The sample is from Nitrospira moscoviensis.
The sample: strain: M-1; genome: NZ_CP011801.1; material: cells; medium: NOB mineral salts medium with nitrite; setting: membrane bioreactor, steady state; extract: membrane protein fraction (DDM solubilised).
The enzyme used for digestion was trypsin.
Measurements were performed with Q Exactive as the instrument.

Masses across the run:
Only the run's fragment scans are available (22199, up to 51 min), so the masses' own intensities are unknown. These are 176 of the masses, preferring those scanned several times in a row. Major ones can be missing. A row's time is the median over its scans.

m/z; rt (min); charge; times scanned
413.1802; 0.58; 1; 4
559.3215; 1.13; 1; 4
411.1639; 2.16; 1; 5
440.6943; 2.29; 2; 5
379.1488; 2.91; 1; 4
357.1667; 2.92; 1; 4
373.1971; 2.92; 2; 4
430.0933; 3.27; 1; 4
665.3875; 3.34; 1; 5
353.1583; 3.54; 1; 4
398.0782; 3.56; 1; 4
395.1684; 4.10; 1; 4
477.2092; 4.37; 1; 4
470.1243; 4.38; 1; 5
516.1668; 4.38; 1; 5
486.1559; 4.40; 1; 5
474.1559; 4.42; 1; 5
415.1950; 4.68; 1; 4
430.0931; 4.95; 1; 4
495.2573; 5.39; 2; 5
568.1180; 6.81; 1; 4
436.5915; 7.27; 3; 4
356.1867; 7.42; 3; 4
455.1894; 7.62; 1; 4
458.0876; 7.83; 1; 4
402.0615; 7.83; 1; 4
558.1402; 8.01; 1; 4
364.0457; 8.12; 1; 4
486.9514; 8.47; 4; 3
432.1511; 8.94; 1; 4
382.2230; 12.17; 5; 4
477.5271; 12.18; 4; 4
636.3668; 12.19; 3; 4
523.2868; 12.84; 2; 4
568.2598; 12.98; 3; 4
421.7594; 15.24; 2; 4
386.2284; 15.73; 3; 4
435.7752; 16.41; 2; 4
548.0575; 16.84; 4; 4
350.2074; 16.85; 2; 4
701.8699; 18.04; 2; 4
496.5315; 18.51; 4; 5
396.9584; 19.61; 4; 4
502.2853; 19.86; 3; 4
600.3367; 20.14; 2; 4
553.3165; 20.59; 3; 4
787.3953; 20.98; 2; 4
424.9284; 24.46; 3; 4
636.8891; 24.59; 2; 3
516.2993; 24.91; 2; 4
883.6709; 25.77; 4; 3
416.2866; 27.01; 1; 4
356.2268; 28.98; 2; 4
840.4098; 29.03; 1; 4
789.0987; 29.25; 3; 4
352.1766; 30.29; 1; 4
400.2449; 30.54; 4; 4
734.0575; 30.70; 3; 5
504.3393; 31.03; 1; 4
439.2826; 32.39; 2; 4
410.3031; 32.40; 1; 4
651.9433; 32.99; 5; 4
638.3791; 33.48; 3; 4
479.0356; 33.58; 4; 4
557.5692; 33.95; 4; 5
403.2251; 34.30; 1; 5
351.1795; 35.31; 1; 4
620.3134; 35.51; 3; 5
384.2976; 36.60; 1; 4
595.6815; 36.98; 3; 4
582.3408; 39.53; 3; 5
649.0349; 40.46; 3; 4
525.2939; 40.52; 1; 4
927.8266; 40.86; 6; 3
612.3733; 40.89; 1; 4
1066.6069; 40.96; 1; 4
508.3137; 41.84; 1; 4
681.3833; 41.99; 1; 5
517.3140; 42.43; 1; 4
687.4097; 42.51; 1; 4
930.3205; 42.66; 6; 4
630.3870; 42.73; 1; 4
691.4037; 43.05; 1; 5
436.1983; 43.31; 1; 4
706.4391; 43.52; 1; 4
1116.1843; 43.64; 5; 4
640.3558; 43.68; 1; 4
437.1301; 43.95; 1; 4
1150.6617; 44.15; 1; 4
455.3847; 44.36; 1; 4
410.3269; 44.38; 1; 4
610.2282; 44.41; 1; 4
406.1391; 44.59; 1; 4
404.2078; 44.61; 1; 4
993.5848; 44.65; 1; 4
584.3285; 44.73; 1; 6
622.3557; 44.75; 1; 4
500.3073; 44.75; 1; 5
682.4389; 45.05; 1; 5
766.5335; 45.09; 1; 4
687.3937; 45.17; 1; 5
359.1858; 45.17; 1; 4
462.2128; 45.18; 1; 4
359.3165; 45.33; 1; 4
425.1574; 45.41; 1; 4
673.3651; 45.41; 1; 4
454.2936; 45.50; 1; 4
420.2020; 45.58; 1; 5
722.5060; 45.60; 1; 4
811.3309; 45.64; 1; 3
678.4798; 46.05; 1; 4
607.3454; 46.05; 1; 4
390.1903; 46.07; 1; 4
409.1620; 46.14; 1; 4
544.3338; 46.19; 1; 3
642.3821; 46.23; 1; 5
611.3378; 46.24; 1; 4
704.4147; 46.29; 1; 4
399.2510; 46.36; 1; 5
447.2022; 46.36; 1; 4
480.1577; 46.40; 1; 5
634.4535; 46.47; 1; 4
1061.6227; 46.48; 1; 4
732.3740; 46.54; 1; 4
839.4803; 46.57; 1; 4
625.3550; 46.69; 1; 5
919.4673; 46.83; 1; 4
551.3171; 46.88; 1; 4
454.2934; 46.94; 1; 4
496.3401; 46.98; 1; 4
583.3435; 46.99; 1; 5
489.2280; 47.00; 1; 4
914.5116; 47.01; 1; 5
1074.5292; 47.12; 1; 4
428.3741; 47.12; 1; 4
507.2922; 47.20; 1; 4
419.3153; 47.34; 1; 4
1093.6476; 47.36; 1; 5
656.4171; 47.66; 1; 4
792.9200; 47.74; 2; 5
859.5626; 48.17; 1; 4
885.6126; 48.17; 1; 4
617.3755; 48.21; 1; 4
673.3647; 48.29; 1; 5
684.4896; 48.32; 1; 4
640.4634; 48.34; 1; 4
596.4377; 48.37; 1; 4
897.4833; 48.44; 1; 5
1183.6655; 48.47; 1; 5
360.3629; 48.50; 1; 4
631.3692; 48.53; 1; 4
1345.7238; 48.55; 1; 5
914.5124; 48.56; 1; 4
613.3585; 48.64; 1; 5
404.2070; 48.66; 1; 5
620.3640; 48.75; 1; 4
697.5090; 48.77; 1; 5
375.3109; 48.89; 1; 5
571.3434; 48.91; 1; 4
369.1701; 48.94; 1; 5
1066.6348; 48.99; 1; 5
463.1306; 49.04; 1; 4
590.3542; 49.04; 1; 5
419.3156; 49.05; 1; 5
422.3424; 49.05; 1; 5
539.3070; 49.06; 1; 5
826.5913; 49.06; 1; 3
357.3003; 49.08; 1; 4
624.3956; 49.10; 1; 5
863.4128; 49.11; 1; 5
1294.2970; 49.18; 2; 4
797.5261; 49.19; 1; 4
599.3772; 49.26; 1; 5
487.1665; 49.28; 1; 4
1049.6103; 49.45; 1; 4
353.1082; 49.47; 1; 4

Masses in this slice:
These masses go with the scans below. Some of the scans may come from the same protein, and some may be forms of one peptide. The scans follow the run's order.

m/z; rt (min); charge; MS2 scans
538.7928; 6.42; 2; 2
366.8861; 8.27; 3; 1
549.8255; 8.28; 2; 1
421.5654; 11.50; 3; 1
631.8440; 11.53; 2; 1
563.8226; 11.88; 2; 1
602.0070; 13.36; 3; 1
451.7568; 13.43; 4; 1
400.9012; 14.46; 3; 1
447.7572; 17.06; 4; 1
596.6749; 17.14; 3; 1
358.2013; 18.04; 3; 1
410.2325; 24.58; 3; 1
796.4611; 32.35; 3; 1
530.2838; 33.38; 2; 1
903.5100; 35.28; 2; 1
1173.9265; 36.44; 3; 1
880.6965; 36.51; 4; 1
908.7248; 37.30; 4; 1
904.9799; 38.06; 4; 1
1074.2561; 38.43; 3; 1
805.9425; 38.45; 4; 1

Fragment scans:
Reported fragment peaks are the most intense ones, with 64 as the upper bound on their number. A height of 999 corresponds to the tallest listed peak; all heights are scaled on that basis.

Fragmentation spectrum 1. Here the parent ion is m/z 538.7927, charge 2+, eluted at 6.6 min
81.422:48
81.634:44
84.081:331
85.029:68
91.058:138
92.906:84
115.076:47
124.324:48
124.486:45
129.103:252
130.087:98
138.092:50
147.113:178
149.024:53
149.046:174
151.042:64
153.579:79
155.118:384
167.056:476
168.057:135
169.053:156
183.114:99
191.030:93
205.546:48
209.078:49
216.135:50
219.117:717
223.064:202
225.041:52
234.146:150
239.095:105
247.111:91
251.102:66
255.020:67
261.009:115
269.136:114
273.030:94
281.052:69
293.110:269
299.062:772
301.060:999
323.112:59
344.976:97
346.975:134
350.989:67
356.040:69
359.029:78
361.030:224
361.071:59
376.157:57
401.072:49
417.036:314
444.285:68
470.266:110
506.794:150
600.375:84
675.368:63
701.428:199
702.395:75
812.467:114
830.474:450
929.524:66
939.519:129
Plausible peptides:
* M[+15.9949]VETRPLSK (high, 99%)
From: Small ribosomal subunit protein uS17 (rpsQ, A0A0K2G9L5)
Ion assignments:
K-NH3 immonium: 84.081
y1-H2O: 129.103
y1-NH3: 130.087
y1: 147.113
b2-CH4SO: 183.114
y2-H2O: 216.135
a2: 219.117
y2: 234.146
b2: 247.111
b3: 376.157
y4: 444.285
precursor-CH4SO++: 506.794
y5: 600.375
y6: 701.428
y7-H2O: 812.467
y7: 830.474
y8: 929.524

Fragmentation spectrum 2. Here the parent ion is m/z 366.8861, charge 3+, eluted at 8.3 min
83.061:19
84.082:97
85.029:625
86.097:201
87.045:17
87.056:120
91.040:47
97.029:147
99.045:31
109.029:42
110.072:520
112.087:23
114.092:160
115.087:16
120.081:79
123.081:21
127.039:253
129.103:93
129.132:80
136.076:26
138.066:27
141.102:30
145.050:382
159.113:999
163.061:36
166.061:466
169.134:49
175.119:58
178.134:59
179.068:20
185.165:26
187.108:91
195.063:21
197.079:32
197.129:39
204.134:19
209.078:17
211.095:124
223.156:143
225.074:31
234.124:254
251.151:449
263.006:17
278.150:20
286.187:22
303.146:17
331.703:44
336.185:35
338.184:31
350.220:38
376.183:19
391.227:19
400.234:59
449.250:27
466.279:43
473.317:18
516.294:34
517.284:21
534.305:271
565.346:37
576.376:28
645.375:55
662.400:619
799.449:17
Plausible peptides:
* SVIHPVYRK (high, 99%)
From: Small ribosomal subunit protein uS17 (rpsQ, A0A0K2G9L5)
Ion assignments:
K-NH3 immonium: 84.082
L/I immonium: 86.097
H immonium: 110.072
R-NH3 immonium: 112.087
y1-H2O: 129.103
Y immonium: 136.076
a2: 159.113
int PV-CO: 169.134
b2: 187.108
int PV: 197.129
int IH-CO: 223.156
int IH: 251.151
y2-NH3: 286.187
y5++: 331.703
int VIH: 350.220
y6++: 400.234
y3-NH3: 449.250
y3: 466.279
b5-H2O: 516.294
b5: 534.305
y4: 565.346
y5-NH3: 645.375
y5: 662.400

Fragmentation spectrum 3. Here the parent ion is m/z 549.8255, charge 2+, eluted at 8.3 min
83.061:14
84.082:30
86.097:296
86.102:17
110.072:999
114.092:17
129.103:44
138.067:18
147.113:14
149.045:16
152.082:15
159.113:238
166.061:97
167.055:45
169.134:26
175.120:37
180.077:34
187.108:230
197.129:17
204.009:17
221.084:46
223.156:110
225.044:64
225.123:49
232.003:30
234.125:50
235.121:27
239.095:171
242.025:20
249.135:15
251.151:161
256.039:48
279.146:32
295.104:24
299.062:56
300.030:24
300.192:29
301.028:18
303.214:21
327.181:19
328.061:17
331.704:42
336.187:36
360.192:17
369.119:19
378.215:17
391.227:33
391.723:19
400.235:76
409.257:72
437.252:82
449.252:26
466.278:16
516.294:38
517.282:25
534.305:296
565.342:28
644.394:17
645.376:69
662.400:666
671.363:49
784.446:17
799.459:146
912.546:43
Same neutral mass as scan 2, in a different charge state and at about the same time. Shared peaks include that scan's b2, b5, y3, y4, y5, y5++ and y6++.
Plausible peptides:
* SVIHPVYRK (high, 99%)
From: Small ribosomal subunit protein uS17 (rpsQ, A0A0K2G9L5)
Ion assignments:
K-NH3 immonium: 84.082
L/I immonium: 86.097
H immonium: 110.072
y1-H2O: 129.103
y1: 147.113
a2: 159.113
int PV-CO: 169.134
b2: 187.108
int PV: 197.129
int IH-CO: 223.156
int HP: 235.121
int IH: 251.151
b3: 300.192
y2: 303.214
y5++: 331.704
int PVY: 360.192
y6-NH3++: 391.723
y6++: 400.235
a4: 409.257
b4: 437.252
y3-NH3: 449.252
y3: 466.278
b5-H2O: 516.294
b5: 534.305
y4: 565.342
y5-NH3: 645.376
y5: 662.400
y6: 799.459
y7: 912.546

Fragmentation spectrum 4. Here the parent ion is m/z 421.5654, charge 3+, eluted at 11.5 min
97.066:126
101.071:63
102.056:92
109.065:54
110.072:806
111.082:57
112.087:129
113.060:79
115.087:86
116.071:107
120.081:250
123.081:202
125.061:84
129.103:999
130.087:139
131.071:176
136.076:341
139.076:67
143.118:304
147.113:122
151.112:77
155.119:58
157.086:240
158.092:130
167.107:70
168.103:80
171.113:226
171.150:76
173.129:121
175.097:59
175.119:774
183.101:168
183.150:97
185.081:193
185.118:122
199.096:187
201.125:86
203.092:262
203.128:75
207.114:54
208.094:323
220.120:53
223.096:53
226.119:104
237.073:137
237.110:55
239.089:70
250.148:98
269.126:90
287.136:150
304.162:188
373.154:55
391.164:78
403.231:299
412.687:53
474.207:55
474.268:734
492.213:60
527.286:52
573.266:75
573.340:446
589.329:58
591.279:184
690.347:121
Plausible peptides:
* M[+15.9949]DKTVVVAVER (high, 99%)
From: Small ribosomal subunit protein uS17 (rpsQ, A0A0K2G9L5)
Ion assignments:
E immonium: 102.056
R-NH3 immonium: 112.087
y1-NH3: 158.092
y1: 175.119
y2-NH3: 287.136
y2: 304.162
b3-H2O: 373.154
b3: 391.164
y3: 403.231
b4-H2O: 474.207
y4: 474.268
b4: 492.213
b5-CH4SO: 527.286
b5-H2O: 573.266
y5: 573.340
b5: 591.279
b6: 690.347

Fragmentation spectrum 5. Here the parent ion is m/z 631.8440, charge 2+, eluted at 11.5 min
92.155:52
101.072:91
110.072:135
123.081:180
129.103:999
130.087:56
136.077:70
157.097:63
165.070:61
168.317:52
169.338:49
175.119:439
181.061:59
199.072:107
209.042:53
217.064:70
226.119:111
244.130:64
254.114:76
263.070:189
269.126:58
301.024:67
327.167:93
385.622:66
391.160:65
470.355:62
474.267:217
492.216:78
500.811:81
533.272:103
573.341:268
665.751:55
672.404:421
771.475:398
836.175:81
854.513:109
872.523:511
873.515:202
Same neutral mass as scan 4, at another charge and at about the same time. Recurring here: that scan's b4, y1, y4 and y5.
Plausible peptides:
* M[+15.9949]DKTVVVAVER (high, 99%)
From: Small ribosomal subunit protein uS17 (rpsQ, A0A0K2G9L5)
Ion assignments:
y1: 175.119
b2-CH4SO: 199.072
int DK: 244.130
b2: 263.070
b3-CH4SO: 327.167
y4: 474.267
b4: 492.216
y9++: 500.811
y5: 573.341
y6: 672.404
y7: 771.475
y8-H2O: 854.513
y8: 872.523

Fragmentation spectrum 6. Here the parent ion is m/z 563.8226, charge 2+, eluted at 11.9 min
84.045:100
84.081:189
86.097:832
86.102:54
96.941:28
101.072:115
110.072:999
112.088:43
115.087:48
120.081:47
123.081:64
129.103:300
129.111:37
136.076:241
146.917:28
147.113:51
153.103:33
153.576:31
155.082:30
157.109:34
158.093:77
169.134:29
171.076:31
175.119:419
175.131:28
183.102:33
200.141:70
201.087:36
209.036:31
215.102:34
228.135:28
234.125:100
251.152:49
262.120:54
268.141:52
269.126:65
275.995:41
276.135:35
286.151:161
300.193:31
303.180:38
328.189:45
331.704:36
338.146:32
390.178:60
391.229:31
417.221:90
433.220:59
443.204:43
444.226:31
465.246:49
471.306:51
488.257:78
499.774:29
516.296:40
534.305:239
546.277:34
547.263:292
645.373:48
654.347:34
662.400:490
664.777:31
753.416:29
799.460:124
Relative to scan 2, this peptide measures about 27.99 Da heavier. The peaks in common include scan 2's y5 and y5++. Moved by the same mass: scan 2's b2 to 215.102.
Plausible peptides:
* [+27.9949]-SVIHPVYRK (fairly high, 85%)
From: Small ribosomal subunit protein uS17 (rpsQ, A0A0K2G9L5)
Ion assignments:
K-NH3 immonium: 84.081
L/I immonium: 86.097
H immonium: 110.072
R-NH3 immonium: 112.088
y1-H2O: 129.103
Y immonium: 136.076
y1: 147.113
b2: 215.102
int IH: 251.152
a3: 300.193
b3: 328.189
y5++: 331.704
b4: 465.246
int PVYR: 516.296
y5-NH3: 645.373
y5: 662.400
y6: 799.460

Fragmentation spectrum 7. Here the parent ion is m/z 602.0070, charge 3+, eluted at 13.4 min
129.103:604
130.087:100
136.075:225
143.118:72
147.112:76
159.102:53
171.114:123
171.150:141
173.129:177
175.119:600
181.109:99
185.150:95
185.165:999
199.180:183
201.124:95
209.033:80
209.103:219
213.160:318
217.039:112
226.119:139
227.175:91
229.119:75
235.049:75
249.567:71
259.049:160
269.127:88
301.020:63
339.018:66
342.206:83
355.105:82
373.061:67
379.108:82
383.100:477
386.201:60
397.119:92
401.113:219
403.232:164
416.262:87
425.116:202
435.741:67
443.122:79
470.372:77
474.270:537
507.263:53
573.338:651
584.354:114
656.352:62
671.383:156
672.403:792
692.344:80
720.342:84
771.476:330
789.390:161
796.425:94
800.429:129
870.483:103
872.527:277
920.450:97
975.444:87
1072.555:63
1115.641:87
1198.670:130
Compared with scan 4, the neutral mass is about 541.32 Da heavier. Recurring here: that scan's y1, y3, y4 and y5.
Plausible peptides:
* VLSNKM[+15.9949]DKTVVVAVER (high, 99%)
From: Small ribosomal subunit protein uS17 (rpsQ, A0A0K2G9L5)
Ion assignments:
int VA-CO: 143.118
int VA: 171.114
int LS-CO: 173.129
y1: 175.119
a2: 185.165
int LS: 201.124
b2: 213.160
int VE: 229.119
y3-NH3: 386.201
y3: 403.232
y4: 474.270
y5: 573.338
y6: 672.403
y7: 771.476
y14++: 796.425
y8: 872.527
y10: 1115.641

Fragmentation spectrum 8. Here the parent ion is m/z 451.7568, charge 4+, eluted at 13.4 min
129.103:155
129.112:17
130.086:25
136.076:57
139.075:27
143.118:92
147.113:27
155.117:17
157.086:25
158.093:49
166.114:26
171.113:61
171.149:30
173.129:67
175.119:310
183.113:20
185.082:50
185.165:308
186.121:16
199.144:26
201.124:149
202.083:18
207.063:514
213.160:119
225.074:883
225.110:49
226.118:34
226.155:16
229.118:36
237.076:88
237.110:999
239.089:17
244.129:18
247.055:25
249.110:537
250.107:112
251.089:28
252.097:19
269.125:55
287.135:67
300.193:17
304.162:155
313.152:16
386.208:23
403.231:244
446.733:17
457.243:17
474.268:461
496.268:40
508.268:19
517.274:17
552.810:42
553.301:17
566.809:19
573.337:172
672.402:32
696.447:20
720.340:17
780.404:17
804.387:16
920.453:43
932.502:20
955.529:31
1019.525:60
Same neutral mass as scan 7, in a different charge state and at about the same time. The peaks in common include that scan's b2, y1, y3, y4, y5 and y6.
Plausible peptides:
* VLSNKM[+15.9949]DKTVVVAVER (high, 99%)
From: Small ribosomal subunit protein uS17 (rpsQ, A0A0K2G9L5)
Ion assignments:
R immonium: 129.112
y1-NH3: 158.093
y1: 175.119
a2: 185.165
b2: 213.160
y2-NH3: 287.135
b3: 300.193
y2: 304.162
y3-NH3: 386.208
y3: 403.231
y4-NH3: 457.243
y4: 474.268
b9-H2O++: 508.268
b9++: 517.274
b10++: 566.809
y5: 573.337
y6: 672.402
b7: 804.387

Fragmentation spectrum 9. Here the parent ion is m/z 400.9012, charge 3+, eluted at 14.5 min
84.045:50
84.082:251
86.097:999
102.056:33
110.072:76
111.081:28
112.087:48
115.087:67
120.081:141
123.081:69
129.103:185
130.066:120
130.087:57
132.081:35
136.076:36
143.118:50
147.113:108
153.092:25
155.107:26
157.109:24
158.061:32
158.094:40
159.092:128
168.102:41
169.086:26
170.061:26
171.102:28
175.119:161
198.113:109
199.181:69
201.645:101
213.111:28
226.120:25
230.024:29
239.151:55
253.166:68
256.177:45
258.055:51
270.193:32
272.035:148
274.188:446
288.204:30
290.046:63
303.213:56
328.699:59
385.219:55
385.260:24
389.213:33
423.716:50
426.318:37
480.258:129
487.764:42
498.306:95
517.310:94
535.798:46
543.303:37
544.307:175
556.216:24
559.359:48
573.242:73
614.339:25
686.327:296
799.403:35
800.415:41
Plausible peptides:
* LLRDWDVRK (high, 99%)
From: HEAT repeat domain-containing protein (NITMOv2_1179, A0A0K2G9J4)
Ion assignments:
K-NH3 immonium: 84.082
L/I immonium: 86.097
R-NH3 immonium: 112.087
y1-H2O: 129.103
y1-NH3: 130.087
y1: 147.113
W immonium: 159.092
a2: 199.181
y3++: 201.645
y2: 303.213
int LRD: 385.219
y3-NH3: 385.260
y7++: 487.764
b4: 498.306
y4: 517.310
y8-NH3++: 535.798
y8++: 544.307
int RDWD: 573.242
b6: 799.403
y6-H2O: 800.415

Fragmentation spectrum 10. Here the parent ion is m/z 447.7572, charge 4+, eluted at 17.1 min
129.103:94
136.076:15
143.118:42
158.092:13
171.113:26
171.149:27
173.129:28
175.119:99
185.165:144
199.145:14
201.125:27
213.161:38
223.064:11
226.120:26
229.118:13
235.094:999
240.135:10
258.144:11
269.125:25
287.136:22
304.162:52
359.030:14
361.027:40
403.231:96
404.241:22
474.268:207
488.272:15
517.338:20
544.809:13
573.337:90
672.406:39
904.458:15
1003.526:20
Relative to scan 8, this peptide measures about 16.00 Da lighter. Recurring here: that scan's b2, y1, y2, y3, y4, y5 and y6.
Plausible peptides:
* VLSNKMDKTVVVAVER (fairly high, 90%)
From: Small ribosomal subunit protein uS17 (rpsQ, A0A0K2G9L5)
Ion assignments:
y1-NH3: 158.092
y1: 175.119
a2: 185.165
b2: 213.161
y2-NH3: 287.136
y2: 304.162
y3: 403.231
y4: 474.268
y5: 573.337
y6: 672.406

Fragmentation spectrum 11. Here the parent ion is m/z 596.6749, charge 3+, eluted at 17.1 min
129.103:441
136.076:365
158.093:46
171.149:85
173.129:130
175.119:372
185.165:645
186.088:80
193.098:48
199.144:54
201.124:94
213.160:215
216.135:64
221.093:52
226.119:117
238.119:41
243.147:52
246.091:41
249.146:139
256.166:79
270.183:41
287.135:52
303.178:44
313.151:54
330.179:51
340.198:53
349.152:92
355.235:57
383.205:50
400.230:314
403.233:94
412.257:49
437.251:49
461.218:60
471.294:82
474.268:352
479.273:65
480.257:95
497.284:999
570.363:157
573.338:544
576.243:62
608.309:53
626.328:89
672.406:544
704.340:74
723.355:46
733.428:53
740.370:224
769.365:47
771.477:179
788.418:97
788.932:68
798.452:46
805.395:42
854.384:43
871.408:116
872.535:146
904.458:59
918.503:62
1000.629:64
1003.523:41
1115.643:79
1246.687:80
The same neutral mass as scan 10, in a different charge state and at about the same time. The peaks in common include that scan's b2, y1, y3, y4, y5 and y6.
Plausible peptides:
* VLSNKMDKTVVVAVER (high, 99%)
From: Small ribosomal subunit protein uS17 (rpsQ, A0A0K2G9L5)
Ion assignments:
y1-NH3: 158.093
int VV-CO: 171.149
int LS-CO: 173.129
y1: 175.119
a2: 185.165
int VV: 199.144
int LS: 201.124
b2: 213.160
int NK: 243.147
int VVA: 270.183
y2-NH3: 287.135
int SNK: 330.179
y3: 403.233
int SNKM: 461.218
y4: 474.268
y5: 573.338
y6: 672.406
y7: 771.477
b15-H2O++: 798.452
y9: 1000.629
y10: 1115.643
y11: 1246.687
Probably co-isolated: SKAALVYGQMNEPPGAR/3 at m/z 596.98, with b2 216.135, y3 303.178, y4 400.230, b5 471.294, y5 497.284, b6 570.363, y6 626.328, b7 733.428, y7 740.370, y8 871.408, b9 918.503

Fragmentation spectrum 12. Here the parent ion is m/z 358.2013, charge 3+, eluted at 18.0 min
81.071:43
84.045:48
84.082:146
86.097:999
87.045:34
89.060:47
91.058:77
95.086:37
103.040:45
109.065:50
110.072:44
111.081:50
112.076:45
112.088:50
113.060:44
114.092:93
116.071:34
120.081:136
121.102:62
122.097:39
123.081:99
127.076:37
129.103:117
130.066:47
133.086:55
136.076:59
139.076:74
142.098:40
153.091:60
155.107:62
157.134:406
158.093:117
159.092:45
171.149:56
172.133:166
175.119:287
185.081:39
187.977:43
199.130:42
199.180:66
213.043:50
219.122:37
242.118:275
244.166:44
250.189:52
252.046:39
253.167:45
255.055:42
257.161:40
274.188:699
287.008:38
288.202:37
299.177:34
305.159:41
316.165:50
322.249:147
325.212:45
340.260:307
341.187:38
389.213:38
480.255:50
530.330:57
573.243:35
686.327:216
Compared with scan 9, the neutral mass is about 128.10 Da lighter. Moved by the same mass, divided by the ion's charge: scan 9's y2 to 175.119 (y1 here), y4 to 389.213 (y3 here), y8++ to 480.255 (y7++ here).
Plausible peptides:
* LLRDWDVR (high, 99%)
From: HEAT repeat domain-containing protein (NITMOv2_1179, A0A0K2G9J4)
Ion assignments:
L/I immonium: 86.097
R-NH3 immonium: 112.088
y1-NH3: 158.093
W immonium: 159.092
y1: 175.119
a2: 199.180
y2-NH3: 257.161
y2: 274.188
y3: 389.213
y7++: 480.255
int RDWD: 573.243

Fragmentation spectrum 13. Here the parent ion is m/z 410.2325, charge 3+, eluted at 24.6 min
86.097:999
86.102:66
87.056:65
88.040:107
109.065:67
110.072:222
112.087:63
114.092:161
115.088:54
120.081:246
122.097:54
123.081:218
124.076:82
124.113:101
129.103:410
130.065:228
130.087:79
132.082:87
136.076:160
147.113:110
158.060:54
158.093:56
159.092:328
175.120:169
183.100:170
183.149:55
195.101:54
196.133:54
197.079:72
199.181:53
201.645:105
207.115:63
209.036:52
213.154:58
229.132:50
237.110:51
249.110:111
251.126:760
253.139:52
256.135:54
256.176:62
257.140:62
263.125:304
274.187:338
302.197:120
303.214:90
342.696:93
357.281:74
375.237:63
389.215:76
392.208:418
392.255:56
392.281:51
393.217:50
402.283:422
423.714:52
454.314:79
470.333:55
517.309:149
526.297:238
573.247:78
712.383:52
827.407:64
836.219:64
Relative to scan 9, this peptide measures about 27.99 Da heavier. Recurring here: that scan's y1, y2, y3++ and y4. Moved by the same mass: scan 9's b4 to 526.297, b6 to 827.407.
Plausible peptides:
* [+27.9949]-LLRDWDVRK (medium, 65%)
From: HEAT repeat domain-containing protein (NITMOv2_1179, A0A0K2G9J4), if the peptide is right
Ion assignments:
L/I immonium: 86.097
D immonium: 88.040
R-NH3 immonium: 112.087
a1: 114.092
y1-H2O: 129.103
y1-NH3: 130.087
y1: 147.113
W immonium: 159.092
y3++: 201.645
y2: 303.214
y3: 402.283
y4: 517.309
b4: 526.297
int RDWD: 573.247
b5: 712.383
b6: 827.407

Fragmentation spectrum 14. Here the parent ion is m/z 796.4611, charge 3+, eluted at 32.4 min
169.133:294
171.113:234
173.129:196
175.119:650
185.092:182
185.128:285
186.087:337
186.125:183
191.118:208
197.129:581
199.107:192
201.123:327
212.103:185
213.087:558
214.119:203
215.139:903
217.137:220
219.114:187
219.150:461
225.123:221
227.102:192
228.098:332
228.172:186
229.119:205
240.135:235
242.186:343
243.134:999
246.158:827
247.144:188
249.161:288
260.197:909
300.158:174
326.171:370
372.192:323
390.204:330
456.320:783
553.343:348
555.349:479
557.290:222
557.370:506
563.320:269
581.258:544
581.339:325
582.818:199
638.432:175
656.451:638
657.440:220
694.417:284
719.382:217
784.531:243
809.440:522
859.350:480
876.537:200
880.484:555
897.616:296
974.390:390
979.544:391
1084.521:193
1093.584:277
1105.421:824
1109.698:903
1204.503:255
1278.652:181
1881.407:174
Plausible peptides:
* [-17.0265]-QLVKELDAVNANPDLKVTPVLK (high, 99%)
From: POTRA domain-containing protein (NITMOv2_4798, A0A0K2GJQ0)
Ion assignments:
a2: 197.129
b2: 225.123
y2-H2O: 242.186
y2: 260.197
int LDA: 300.158
int PDL: 326.171
y4: 456.320
y10++: 555.349
y5: 557.370
b5-H2O: 563.320
b5: 581.339
b11++: 582.818
y6-H2O: 638.432
b6: 694.417
y7: 784.531
b7: 809.440
b8: 880.484
y8: 897.616
b9: 979.544
b10: 1093.584
y10: 1109.698
b12: 1278.652
Probably co-isolated: ELFVMDYDGYDAR/2 at m/z 797.35, with y1 175.119, b2 243.134, y2 246.158, b3 390.204, y8 974.390, y9 1105.421, y10 1204.503

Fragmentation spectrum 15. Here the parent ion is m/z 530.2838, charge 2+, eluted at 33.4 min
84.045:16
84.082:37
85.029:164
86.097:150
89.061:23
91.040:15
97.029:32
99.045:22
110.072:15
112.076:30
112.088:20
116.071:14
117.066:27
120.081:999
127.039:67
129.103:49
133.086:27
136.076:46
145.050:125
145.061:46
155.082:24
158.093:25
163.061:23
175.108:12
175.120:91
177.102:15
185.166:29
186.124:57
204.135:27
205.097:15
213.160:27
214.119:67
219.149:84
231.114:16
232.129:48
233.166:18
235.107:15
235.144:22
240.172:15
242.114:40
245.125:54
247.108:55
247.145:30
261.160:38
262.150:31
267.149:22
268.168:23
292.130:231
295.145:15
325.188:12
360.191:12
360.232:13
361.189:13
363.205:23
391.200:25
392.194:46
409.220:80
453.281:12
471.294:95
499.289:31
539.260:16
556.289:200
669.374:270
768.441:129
Plausible peptides:
* SGFVLFFSR (high, 99%)
From: Outer membrane protein assembly factor BamE domain-containing protein (NITMOv2_0246, A0A0K2G6X8)
Ion assignments:
L/I immonium: 86.097
R-NH3 immonium: 112.088
a2: 117.066
F immonium: 120.081
b2: 145.061
y1-NH3: 158.093
y1: 175.120
int GF-CO: 177.102
int VL-CO: 185.166
int GF: 205.097
int VL: 213.160
int FV-CO: 219.149
int LF-CO: 233.166
int FS: 235.107
y2-NH3: 245.125
int FV: 247.145
int LF: 261.160
y2: 262.150
int FF-CO: 267.149
b3: 292.130
int FF: 295.145
int FVL: 360.232
a4: 363.205
b4: 391.200
y3-NH3: 392.194
y3: 409.220
y4-NH3: 539.260
y4: 556.289
y5: 669.374
y6: 768.441

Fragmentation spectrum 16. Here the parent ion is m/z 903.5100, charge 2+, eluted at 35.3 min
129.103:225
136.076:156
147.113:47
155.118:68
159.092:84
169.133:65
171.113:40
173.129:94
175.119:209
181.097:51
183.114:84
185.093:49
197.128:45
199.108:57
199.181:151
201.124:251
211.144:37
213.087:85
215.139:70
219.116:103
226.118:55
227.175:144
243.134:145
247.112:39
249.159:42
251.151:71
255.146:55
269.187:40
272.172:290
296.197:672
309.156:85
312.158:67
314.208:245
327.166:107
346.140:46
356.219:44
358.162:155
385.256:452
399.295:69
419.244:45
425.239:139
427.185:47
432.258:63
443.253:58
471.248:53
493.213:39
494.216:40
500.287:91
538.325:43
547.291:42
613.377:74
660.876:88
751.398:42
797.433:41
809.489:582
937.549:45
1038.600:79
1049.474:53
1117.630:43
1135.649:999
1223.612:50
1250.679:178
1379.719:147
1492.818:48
Plausible peptides:
* LSLLEDPTQPVLDIPR (high, 99%)
From: Uncharacterized protein (NITMOv2_0074, A0A0K2G6C3)
Ion assignments:
int PV-CO: 169.133
int PT-CO: 171.113
a2: 173.129
y1: 175.119
int PT-H2O: 181.097
b2-H2O: 183.114
int DP-CO: 185.093
int PV: 197.128
int PT: 199.108
int LL-CO: 199.181
b2: 201.124
int IP: 211.144
int DP: 213.087
int LE-CO: 215.139
int QP: 226.118
int LL: 227.175
int LE: 243.134
y2-NH3: 255.146
y2: 272.172
b3-H2O: 296.197
int PTQ-H2O: 309.156
b3: 314.208
int PTQ: 327.166
int LLE: 356.219
int LED: 358.162
y3: 385.256
int PVLD: 425.239
int SLLE: 443.253
int LLED: 471.248
y4: 500.287
b5-H2O: 538.325
y7: 809.489
y8: 937.549
y9: 1038.600
y10-H2O: 1117.630
y10: 1135.649
y11: 1250.679
y12: 1379.719

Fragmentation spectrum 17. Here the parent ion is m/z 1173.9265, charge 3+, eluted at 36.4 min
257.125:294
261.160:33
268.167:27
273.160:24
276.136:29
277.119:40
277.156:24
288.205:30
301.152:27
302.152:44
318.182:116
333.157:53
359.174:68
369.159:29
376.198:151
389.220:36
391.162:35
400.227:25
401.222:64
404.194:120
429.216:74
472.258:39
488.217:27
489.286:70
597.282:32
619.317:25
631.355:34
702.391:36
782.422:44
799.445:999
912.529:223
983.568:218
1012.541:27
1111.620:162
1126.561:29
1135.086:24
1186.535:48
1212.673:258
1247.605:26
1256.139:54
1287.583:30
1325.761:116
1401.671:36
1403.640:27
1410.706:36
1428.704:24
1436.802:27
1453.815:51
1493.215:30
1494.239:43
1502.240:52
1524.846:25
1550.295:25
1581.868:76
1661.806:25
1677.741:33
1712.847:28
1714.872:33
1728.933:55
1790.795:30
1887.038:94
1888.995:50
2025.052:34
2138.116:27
Plausible peptides:
* AQGFIFEN[+0.9840]TPEFNHGTFGAQITQALPANTQLR (medium, 70%)
* AQGFIFENTPEFNHGTFGAQITQALPANTQLR via the M+1 peak (very low, 15%)
The extra dalton could be deamidation or an isotope peak.
From: Uncharacterized protein (NITMOv2_0074, A0A0K2G6C3)
Ion assignments (first sequence):
b3: 257.125
int FI: 261.160
int FGA: 276.136
int FE: 277.119
y2: 288.205
int TQA: 301.152
int GFI: 318.182
int QGF: 333.157
a4: 376.198
int EFN: 391.162
y7++: 400.227
b4: 404.194
int PEFN: 488.217
y5: 631.355
y6: 702.391
y7-NH3: 782.422
y7: 799.445
y8: 912.529
y9: 983.568
y19++: 1012.541
y10: 1111.620
y11: 1212.673
y23++: 1256.139
y12: 1325.761
y26++: 1428.704
y13-NH3: 1436.802
y13: 1453.815
b28-H2O++: 1493.215
y14: 1524.846
y15: 1581.868
y16: 1728.933
y20: 2138.116

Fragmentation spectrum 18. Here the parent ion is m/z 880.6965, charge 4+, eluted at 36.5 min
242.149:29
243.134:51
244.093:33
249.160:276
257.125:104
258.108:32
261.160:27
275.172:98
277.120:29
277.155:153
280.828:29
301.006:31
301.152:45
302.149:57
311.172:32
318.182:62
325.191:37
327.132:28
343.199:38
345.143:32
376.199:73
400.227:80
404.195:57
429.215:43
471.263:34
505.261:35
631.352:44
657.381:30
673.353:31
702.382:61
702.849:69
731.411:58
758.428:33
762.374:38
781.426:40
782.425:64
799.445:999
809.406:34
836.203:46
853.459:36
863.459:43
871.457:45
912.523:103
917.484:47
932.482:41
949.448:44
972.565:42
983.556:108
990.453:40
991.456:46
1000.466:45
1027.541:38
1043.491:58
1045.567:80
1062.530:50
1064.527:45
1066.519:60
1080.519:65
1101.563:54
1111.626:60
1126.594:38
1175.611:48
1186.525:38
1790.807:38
Plausible peptides:
* AQGFIFENTPEFNHGTFGAQITQALPANTQLR via the M+1 peak (fairly high, 85%)
From: Uncharacterized protein (NITMOv2_0074, A0A0K2G6C3)
Ion assignments:
int QI: 242.149
int EN: 244.093
b3: 257.125
int FI: 261.160
int FE: 277.120
int TQA: 301.152
int GFI: 318.182
int QIT-H2O: 325.191
int ENT-H2O: 327.132
int QIT: 343.199
int ENT: 345.143
a4: 376.199
y7++: 400.227
b4: 404.195
y5: 631.352
y6: 702.382
y7-H2O: 781.426
y7-NH3: 782.425
y7: 799.445
y24+++: 871.457
y8: 912.523
y9: 983.556
b9-H2O: 990.453
b9-NH3: 991.456
y10: 1111.626
b16: 1790.807

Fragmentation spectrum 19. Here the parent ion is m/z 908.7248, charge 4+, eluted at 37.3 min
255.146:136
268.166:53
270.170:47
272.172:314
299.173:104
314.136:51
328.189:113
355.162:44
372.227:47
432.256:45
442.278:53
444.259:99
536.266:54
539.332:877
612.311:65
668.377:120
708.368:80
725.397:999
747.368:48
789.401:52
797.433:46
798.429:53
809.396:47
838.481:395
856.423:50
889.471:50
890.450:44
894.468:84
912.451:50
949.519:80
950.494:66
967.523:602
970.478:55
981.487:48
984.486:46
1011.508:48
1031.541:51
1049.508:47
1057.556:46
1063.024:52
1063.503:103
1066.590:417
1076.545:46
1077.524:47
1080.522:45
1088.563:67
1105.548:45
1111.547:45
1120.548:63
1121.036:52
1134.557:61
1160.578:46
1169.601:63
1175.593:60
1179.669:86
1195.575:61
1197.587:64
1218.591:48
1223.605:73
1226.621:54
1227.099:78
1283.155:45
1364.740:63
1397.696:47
Plausible peptides:
* VLDPLM[+15.9949]HQLRNDEFKDDAINALVELGEPAVPR via the M+1 peak (medium, 80%)
* VLDPLM[+15.9949]HQLRNDEFKDDAIN[+0.9840]ALVELGEPAVPR (very low, 10%)
The extra dalton could be deamidation or an isotope peak.
From: HEAT repeat domain-containing protein (NITMOv2_1179, A0A0K2G9J4)
Ion assignments (first sequence):
y2-NH3: 255.146
int PAV: 268.166
y5++: 270.170
y2: 272.172
int AIN: 299.173
b3: 328.189
int GEPA: 355.162
y4: 442.278
y5: 539.332
y6: 668.377
y7-NH3: 708.368
y7: 725.397
b13++: 789.401
y8: 838.481
y24+++: 894.468
y9-H2O: 949.519
b8: 950.494
y9: 967.523
b16++: 984.486
y10: 1066.590
b18++: 1077.524
y11: 1179.669
y22-H2O++: 1197.587
b21++: 1226.621
b22++: 1283.155
y13: 1364.740

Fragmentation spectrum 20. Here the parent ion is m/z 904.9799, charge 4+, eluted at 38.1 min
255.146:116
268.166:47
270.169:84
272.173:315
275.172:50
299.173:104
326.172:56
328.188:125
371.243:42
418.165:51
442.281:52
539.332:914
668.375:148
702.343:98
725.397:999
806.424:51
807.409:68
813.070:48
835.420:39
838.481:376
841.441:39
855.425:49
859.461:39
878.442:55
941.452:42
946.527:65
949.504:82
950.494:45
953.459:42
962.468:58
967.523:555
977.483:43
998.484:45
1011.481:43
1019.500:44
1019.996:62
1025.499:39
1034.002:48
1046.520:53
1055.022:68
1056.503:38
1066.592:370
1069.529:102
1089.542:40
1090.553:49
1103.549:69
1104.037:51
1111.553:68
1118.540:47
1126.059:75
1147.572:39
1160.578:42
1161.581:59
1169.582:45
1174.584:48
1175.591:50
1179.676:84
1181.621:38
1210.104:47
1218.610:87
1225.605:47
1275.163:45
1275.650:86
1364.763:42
Plausible peptides:
* VLDPLMHQLRNDEFKDDAINALVELGEPAVPR via the M+2 peak (high, 98%)
From: HEAT repeat domain-containing protein (NITMOv2_1179, A0A0K2G9J4)
Ion assignments:
y2-NH3: 255.146
int PAV: 268.166
y5++: 270.169
y2: 272.173
int AIN: 299.173
int LDP: 326.172
b3: 328.188
y3: 371.243
y4: 442.281
y5: 539.332
y6: 668.375
y7: 725.397
b7: 806.424
y8: 838.481
y9-H2O: 949.504
y9-NH3: 950.494
y9: 967.523
b17-NH3++: 1025.499
b17++: 1034.002
y10: 1066.592
b18++: 1069.529
b19++: 1126.059
b20-NH3++: 1174.584
y11: 1179.676
b21-NH3++: 1210.104
b21++: 1218.610
b22++: 1275.163
y23-H2O++: 1275.650
y13: 1364.763

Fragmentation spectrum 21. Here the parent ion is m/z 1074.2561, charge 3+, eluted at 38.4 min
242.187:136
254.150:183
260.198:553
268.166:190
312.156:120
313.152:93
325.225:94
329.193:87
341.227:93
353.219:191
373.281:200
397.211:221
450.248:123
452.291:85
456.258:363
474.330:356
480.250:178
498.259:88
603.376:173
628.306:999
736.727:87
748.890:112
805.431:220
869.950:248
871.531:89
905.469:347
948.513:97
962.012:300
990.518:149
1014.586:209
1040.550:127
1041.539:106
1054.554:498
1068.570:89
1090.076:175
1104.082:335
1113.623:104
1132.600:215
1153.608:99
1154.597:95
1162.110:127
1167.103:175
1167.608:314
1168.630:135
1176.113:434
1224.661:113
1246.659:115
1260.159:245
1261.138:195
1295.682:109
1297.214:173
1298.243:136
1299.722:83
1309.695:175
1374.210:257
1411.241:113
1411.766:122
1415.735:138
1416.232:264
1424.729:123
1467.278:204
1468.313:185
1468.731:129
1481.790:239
Plausible peptides:
* ALRDGDWQVREVAIEALGQVGSPAVETLLK (high, 99%)
From: HEAT repeat domain-containing protein (NITMOv2_1179, A0A0K2G9J4)
Ion assignments:
y2-H2O: 242.187
y2: 260.198
int PAV: 268.166
int GSPA: 313.152
b3: 341.227
y3: 373.281
int PAVE: 397.211
b4: 456.258
y4: 474.330
int PAVET: 498.259
y5: 603.376
b6: 628.306
b13++: 748.890
b14++: 805.431
b15++: 869.950
b16++: 905.469
b17++: 962.012
b18++: 990.518
y10: 1014.586
b19++: 1054.554
precursor-NH3+++: 1068.570
b20++: 1104.082
b21++: 1132.600
b22-H2O++: 1167.103
b22-NH3++: 1167.608
b22++: 1176.113
b24++: 1260.159
y24++: 1297.214
b25++: 1309.695
b26++: 1374.210
b27-H2O++: 1415.735
b27-NH3++: 1416.232
b27++: 1424.729

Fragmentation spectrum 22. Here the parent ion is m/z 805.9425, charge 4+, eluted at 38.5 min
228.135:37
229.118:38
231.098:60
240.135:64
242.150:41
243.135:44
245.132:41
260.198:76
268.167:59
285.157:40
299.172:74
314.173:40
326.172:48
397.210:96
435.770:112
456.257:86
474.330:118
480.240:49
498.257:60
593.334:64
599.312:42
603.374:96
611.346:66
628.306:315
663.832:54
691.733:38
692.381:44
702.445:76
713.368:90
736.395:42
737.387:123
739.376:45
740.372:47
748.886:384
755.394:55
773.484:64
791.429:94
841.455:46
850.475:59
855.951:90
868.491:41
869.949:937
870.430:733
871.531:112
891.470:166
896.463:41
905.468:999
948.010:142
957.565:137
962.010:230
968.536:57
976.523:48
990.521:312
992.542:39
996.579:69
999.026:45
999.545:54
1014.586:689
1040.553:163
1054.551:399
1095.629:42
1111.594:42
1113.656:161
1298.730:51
The same neutral mass as scan 21, in a different charge state and at about the same time. The peaks in common include that scan's b16++, b17++, b18++, b19++, y2, y4, y5 and y10.
Plausible peptides:
* ALRDGDWQVREVAIEALGQVGSPAVETLLK (high, 99%)
From: HEAT repeat domain-containing protein (NITMOv2_1179, A0A0K2G9J4)
Ion assignments:
int QV: 228.135
int EV: 229.118
int ET: 231.098
int ALG: 242.150
int IE: 243.135
y2: 260.198
int PAV: 268.167
int GQV: 285.157
int LGQ: 299.172
int AIE: 314.173
int PAVE: 397.210
y8++: 435.770
b4: 456.257
y4: 474.330
int PAVET: 498.257
b10++: 599.312
y5: 603.374
int PAVETL: 611.346
b6: 628.306
b11++: 663.832
y6: 702.445
b12++: 713.368
b20+++: 736.395
b13-NH3++: 740.372
b13++: 748.886
b21+++: 755.394
y7: 773.484
b15++: 869.949
b16-H2O++: 896.463
b16++: 905.468
y9: 957.565
b17++: 962.010
b18++: 990.521
y10-H2O: 996.579
y10: 1014.586
b19++: 1054.551
y11: 1113.656
y13: 1298.730

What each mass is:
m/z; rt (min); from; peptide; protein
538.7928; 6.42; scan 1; M[+15.9949]VETRPLSK; rpsQ
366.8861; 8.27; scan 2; SVIHPVYRK; rpsQ
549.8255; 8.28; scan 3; SVIHPVYRK; rpsQ
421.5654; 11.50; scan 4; M[+15.9949]DKTVVVAVER; rpsQ
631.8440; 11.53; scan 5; M[+15.9949]DKTVVVAVER; rpsQ
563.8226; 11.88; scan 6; [+27.9949]-SVIHPVYRK; rpsQ
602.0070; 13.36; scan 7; VLSNKM[+15.9949]DKTVVVAVER; rpsQ
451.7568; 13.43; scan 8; VLSNKM[+15.9949]DKTVVVAVER; rpsQ
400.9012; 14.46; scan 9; LLRDWDVRK; HEAT repeat domain-containing protein (A0A0K2G9J4)
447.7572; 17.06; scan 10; VLSNKMDKTVVVAVER; rpsQ
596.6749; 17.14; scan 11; VLSNKMDKTVVVAVER; rpsQ
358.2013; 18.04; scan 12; LLRDWDVR; HEAT repeat domain-containing protein (A0A0K2G9J4)
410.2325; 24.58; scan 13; [+27.9949]-LLRDWDVRK (uncertain); HEAT repeat domain-containing protein (A0A0K2G9J4), if the peptide is right
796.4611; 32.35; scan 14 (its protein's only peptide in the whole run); [-17.0265]-QLVKELDAVNANPDLKVTPVLK; POTRA domain-containing protein (A0A0K2GJQ0) (rests on one peptide)
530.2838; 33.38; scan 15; SGFVLFFSR; Outer membrane protein assembly factor BamE domain-containing protein (A0A0K2G6X8)
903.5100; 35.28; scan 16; LSLLEDPTQPVLDIPR; Uncharacterized protein (A0A0K2G6C3)
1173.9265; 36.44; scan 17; AQGFIFEN[+0.9840]TPEFNHGTFGAQITQALPANTQLR (uncertain); Uncharacterized protein (A0A0K2G6C3)
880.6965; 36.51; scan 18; AQGFIFENTPEFNHGTFGAQITQALPANTQLR via the M+1 peak; Uncharacterized protein (A0A0K2G6C3)
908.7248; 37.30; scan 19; VLDPLM[+15.9949]HQLRNDEFKDDAINALVELGEPAVPR via the M+1 peak (uncertain); HEAT repeat domain-containing protein (A0A0K2G9J4)
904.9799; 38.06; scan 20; VLDPLMHQLRNDEFKDDAINALVELGEPAVPR via the M+2 peak; HEAT repeat domain-containing protein (A0A0K2G9J4)
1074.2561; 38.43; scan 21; ALRDGDWQVREVAIEALGQVGSPAVETLLK; HEAT repeat domain-containing protein (A0A0K2G9J4)
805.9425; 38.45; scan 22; ALRDGDWQVREVAIEALGQVGSPAVETLLK; HEAT repeat domain-containing protein (A0A0K2G9J4)

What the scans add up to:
- Scans 1, 2, 3, 4, 5, 6, 7, 8, 10 and 11: 4 peptides of Small ribosomal subunit protein uS17 (rpsQ, A0A0K2G9L5). These scans cover residues 14-38 and 63-71 of its 87 residues.
- Scans 9, 12, 19, 20, 21 and 22: 4 peptides of HEAT repeat domain-containing protein (NITMOv2_1179, A0A0K2G9J4). These scans cover residues 94-132 and 146-177 of its 274 residues. Scan 13 may belong here too.
- Scans 16, 17 and 18: 2 peptides of Uncharacterized protein (NITMOv2_0074, A0A0K2G6C3). These scans cover residues 58-73 and 103-134 of its 340 residues.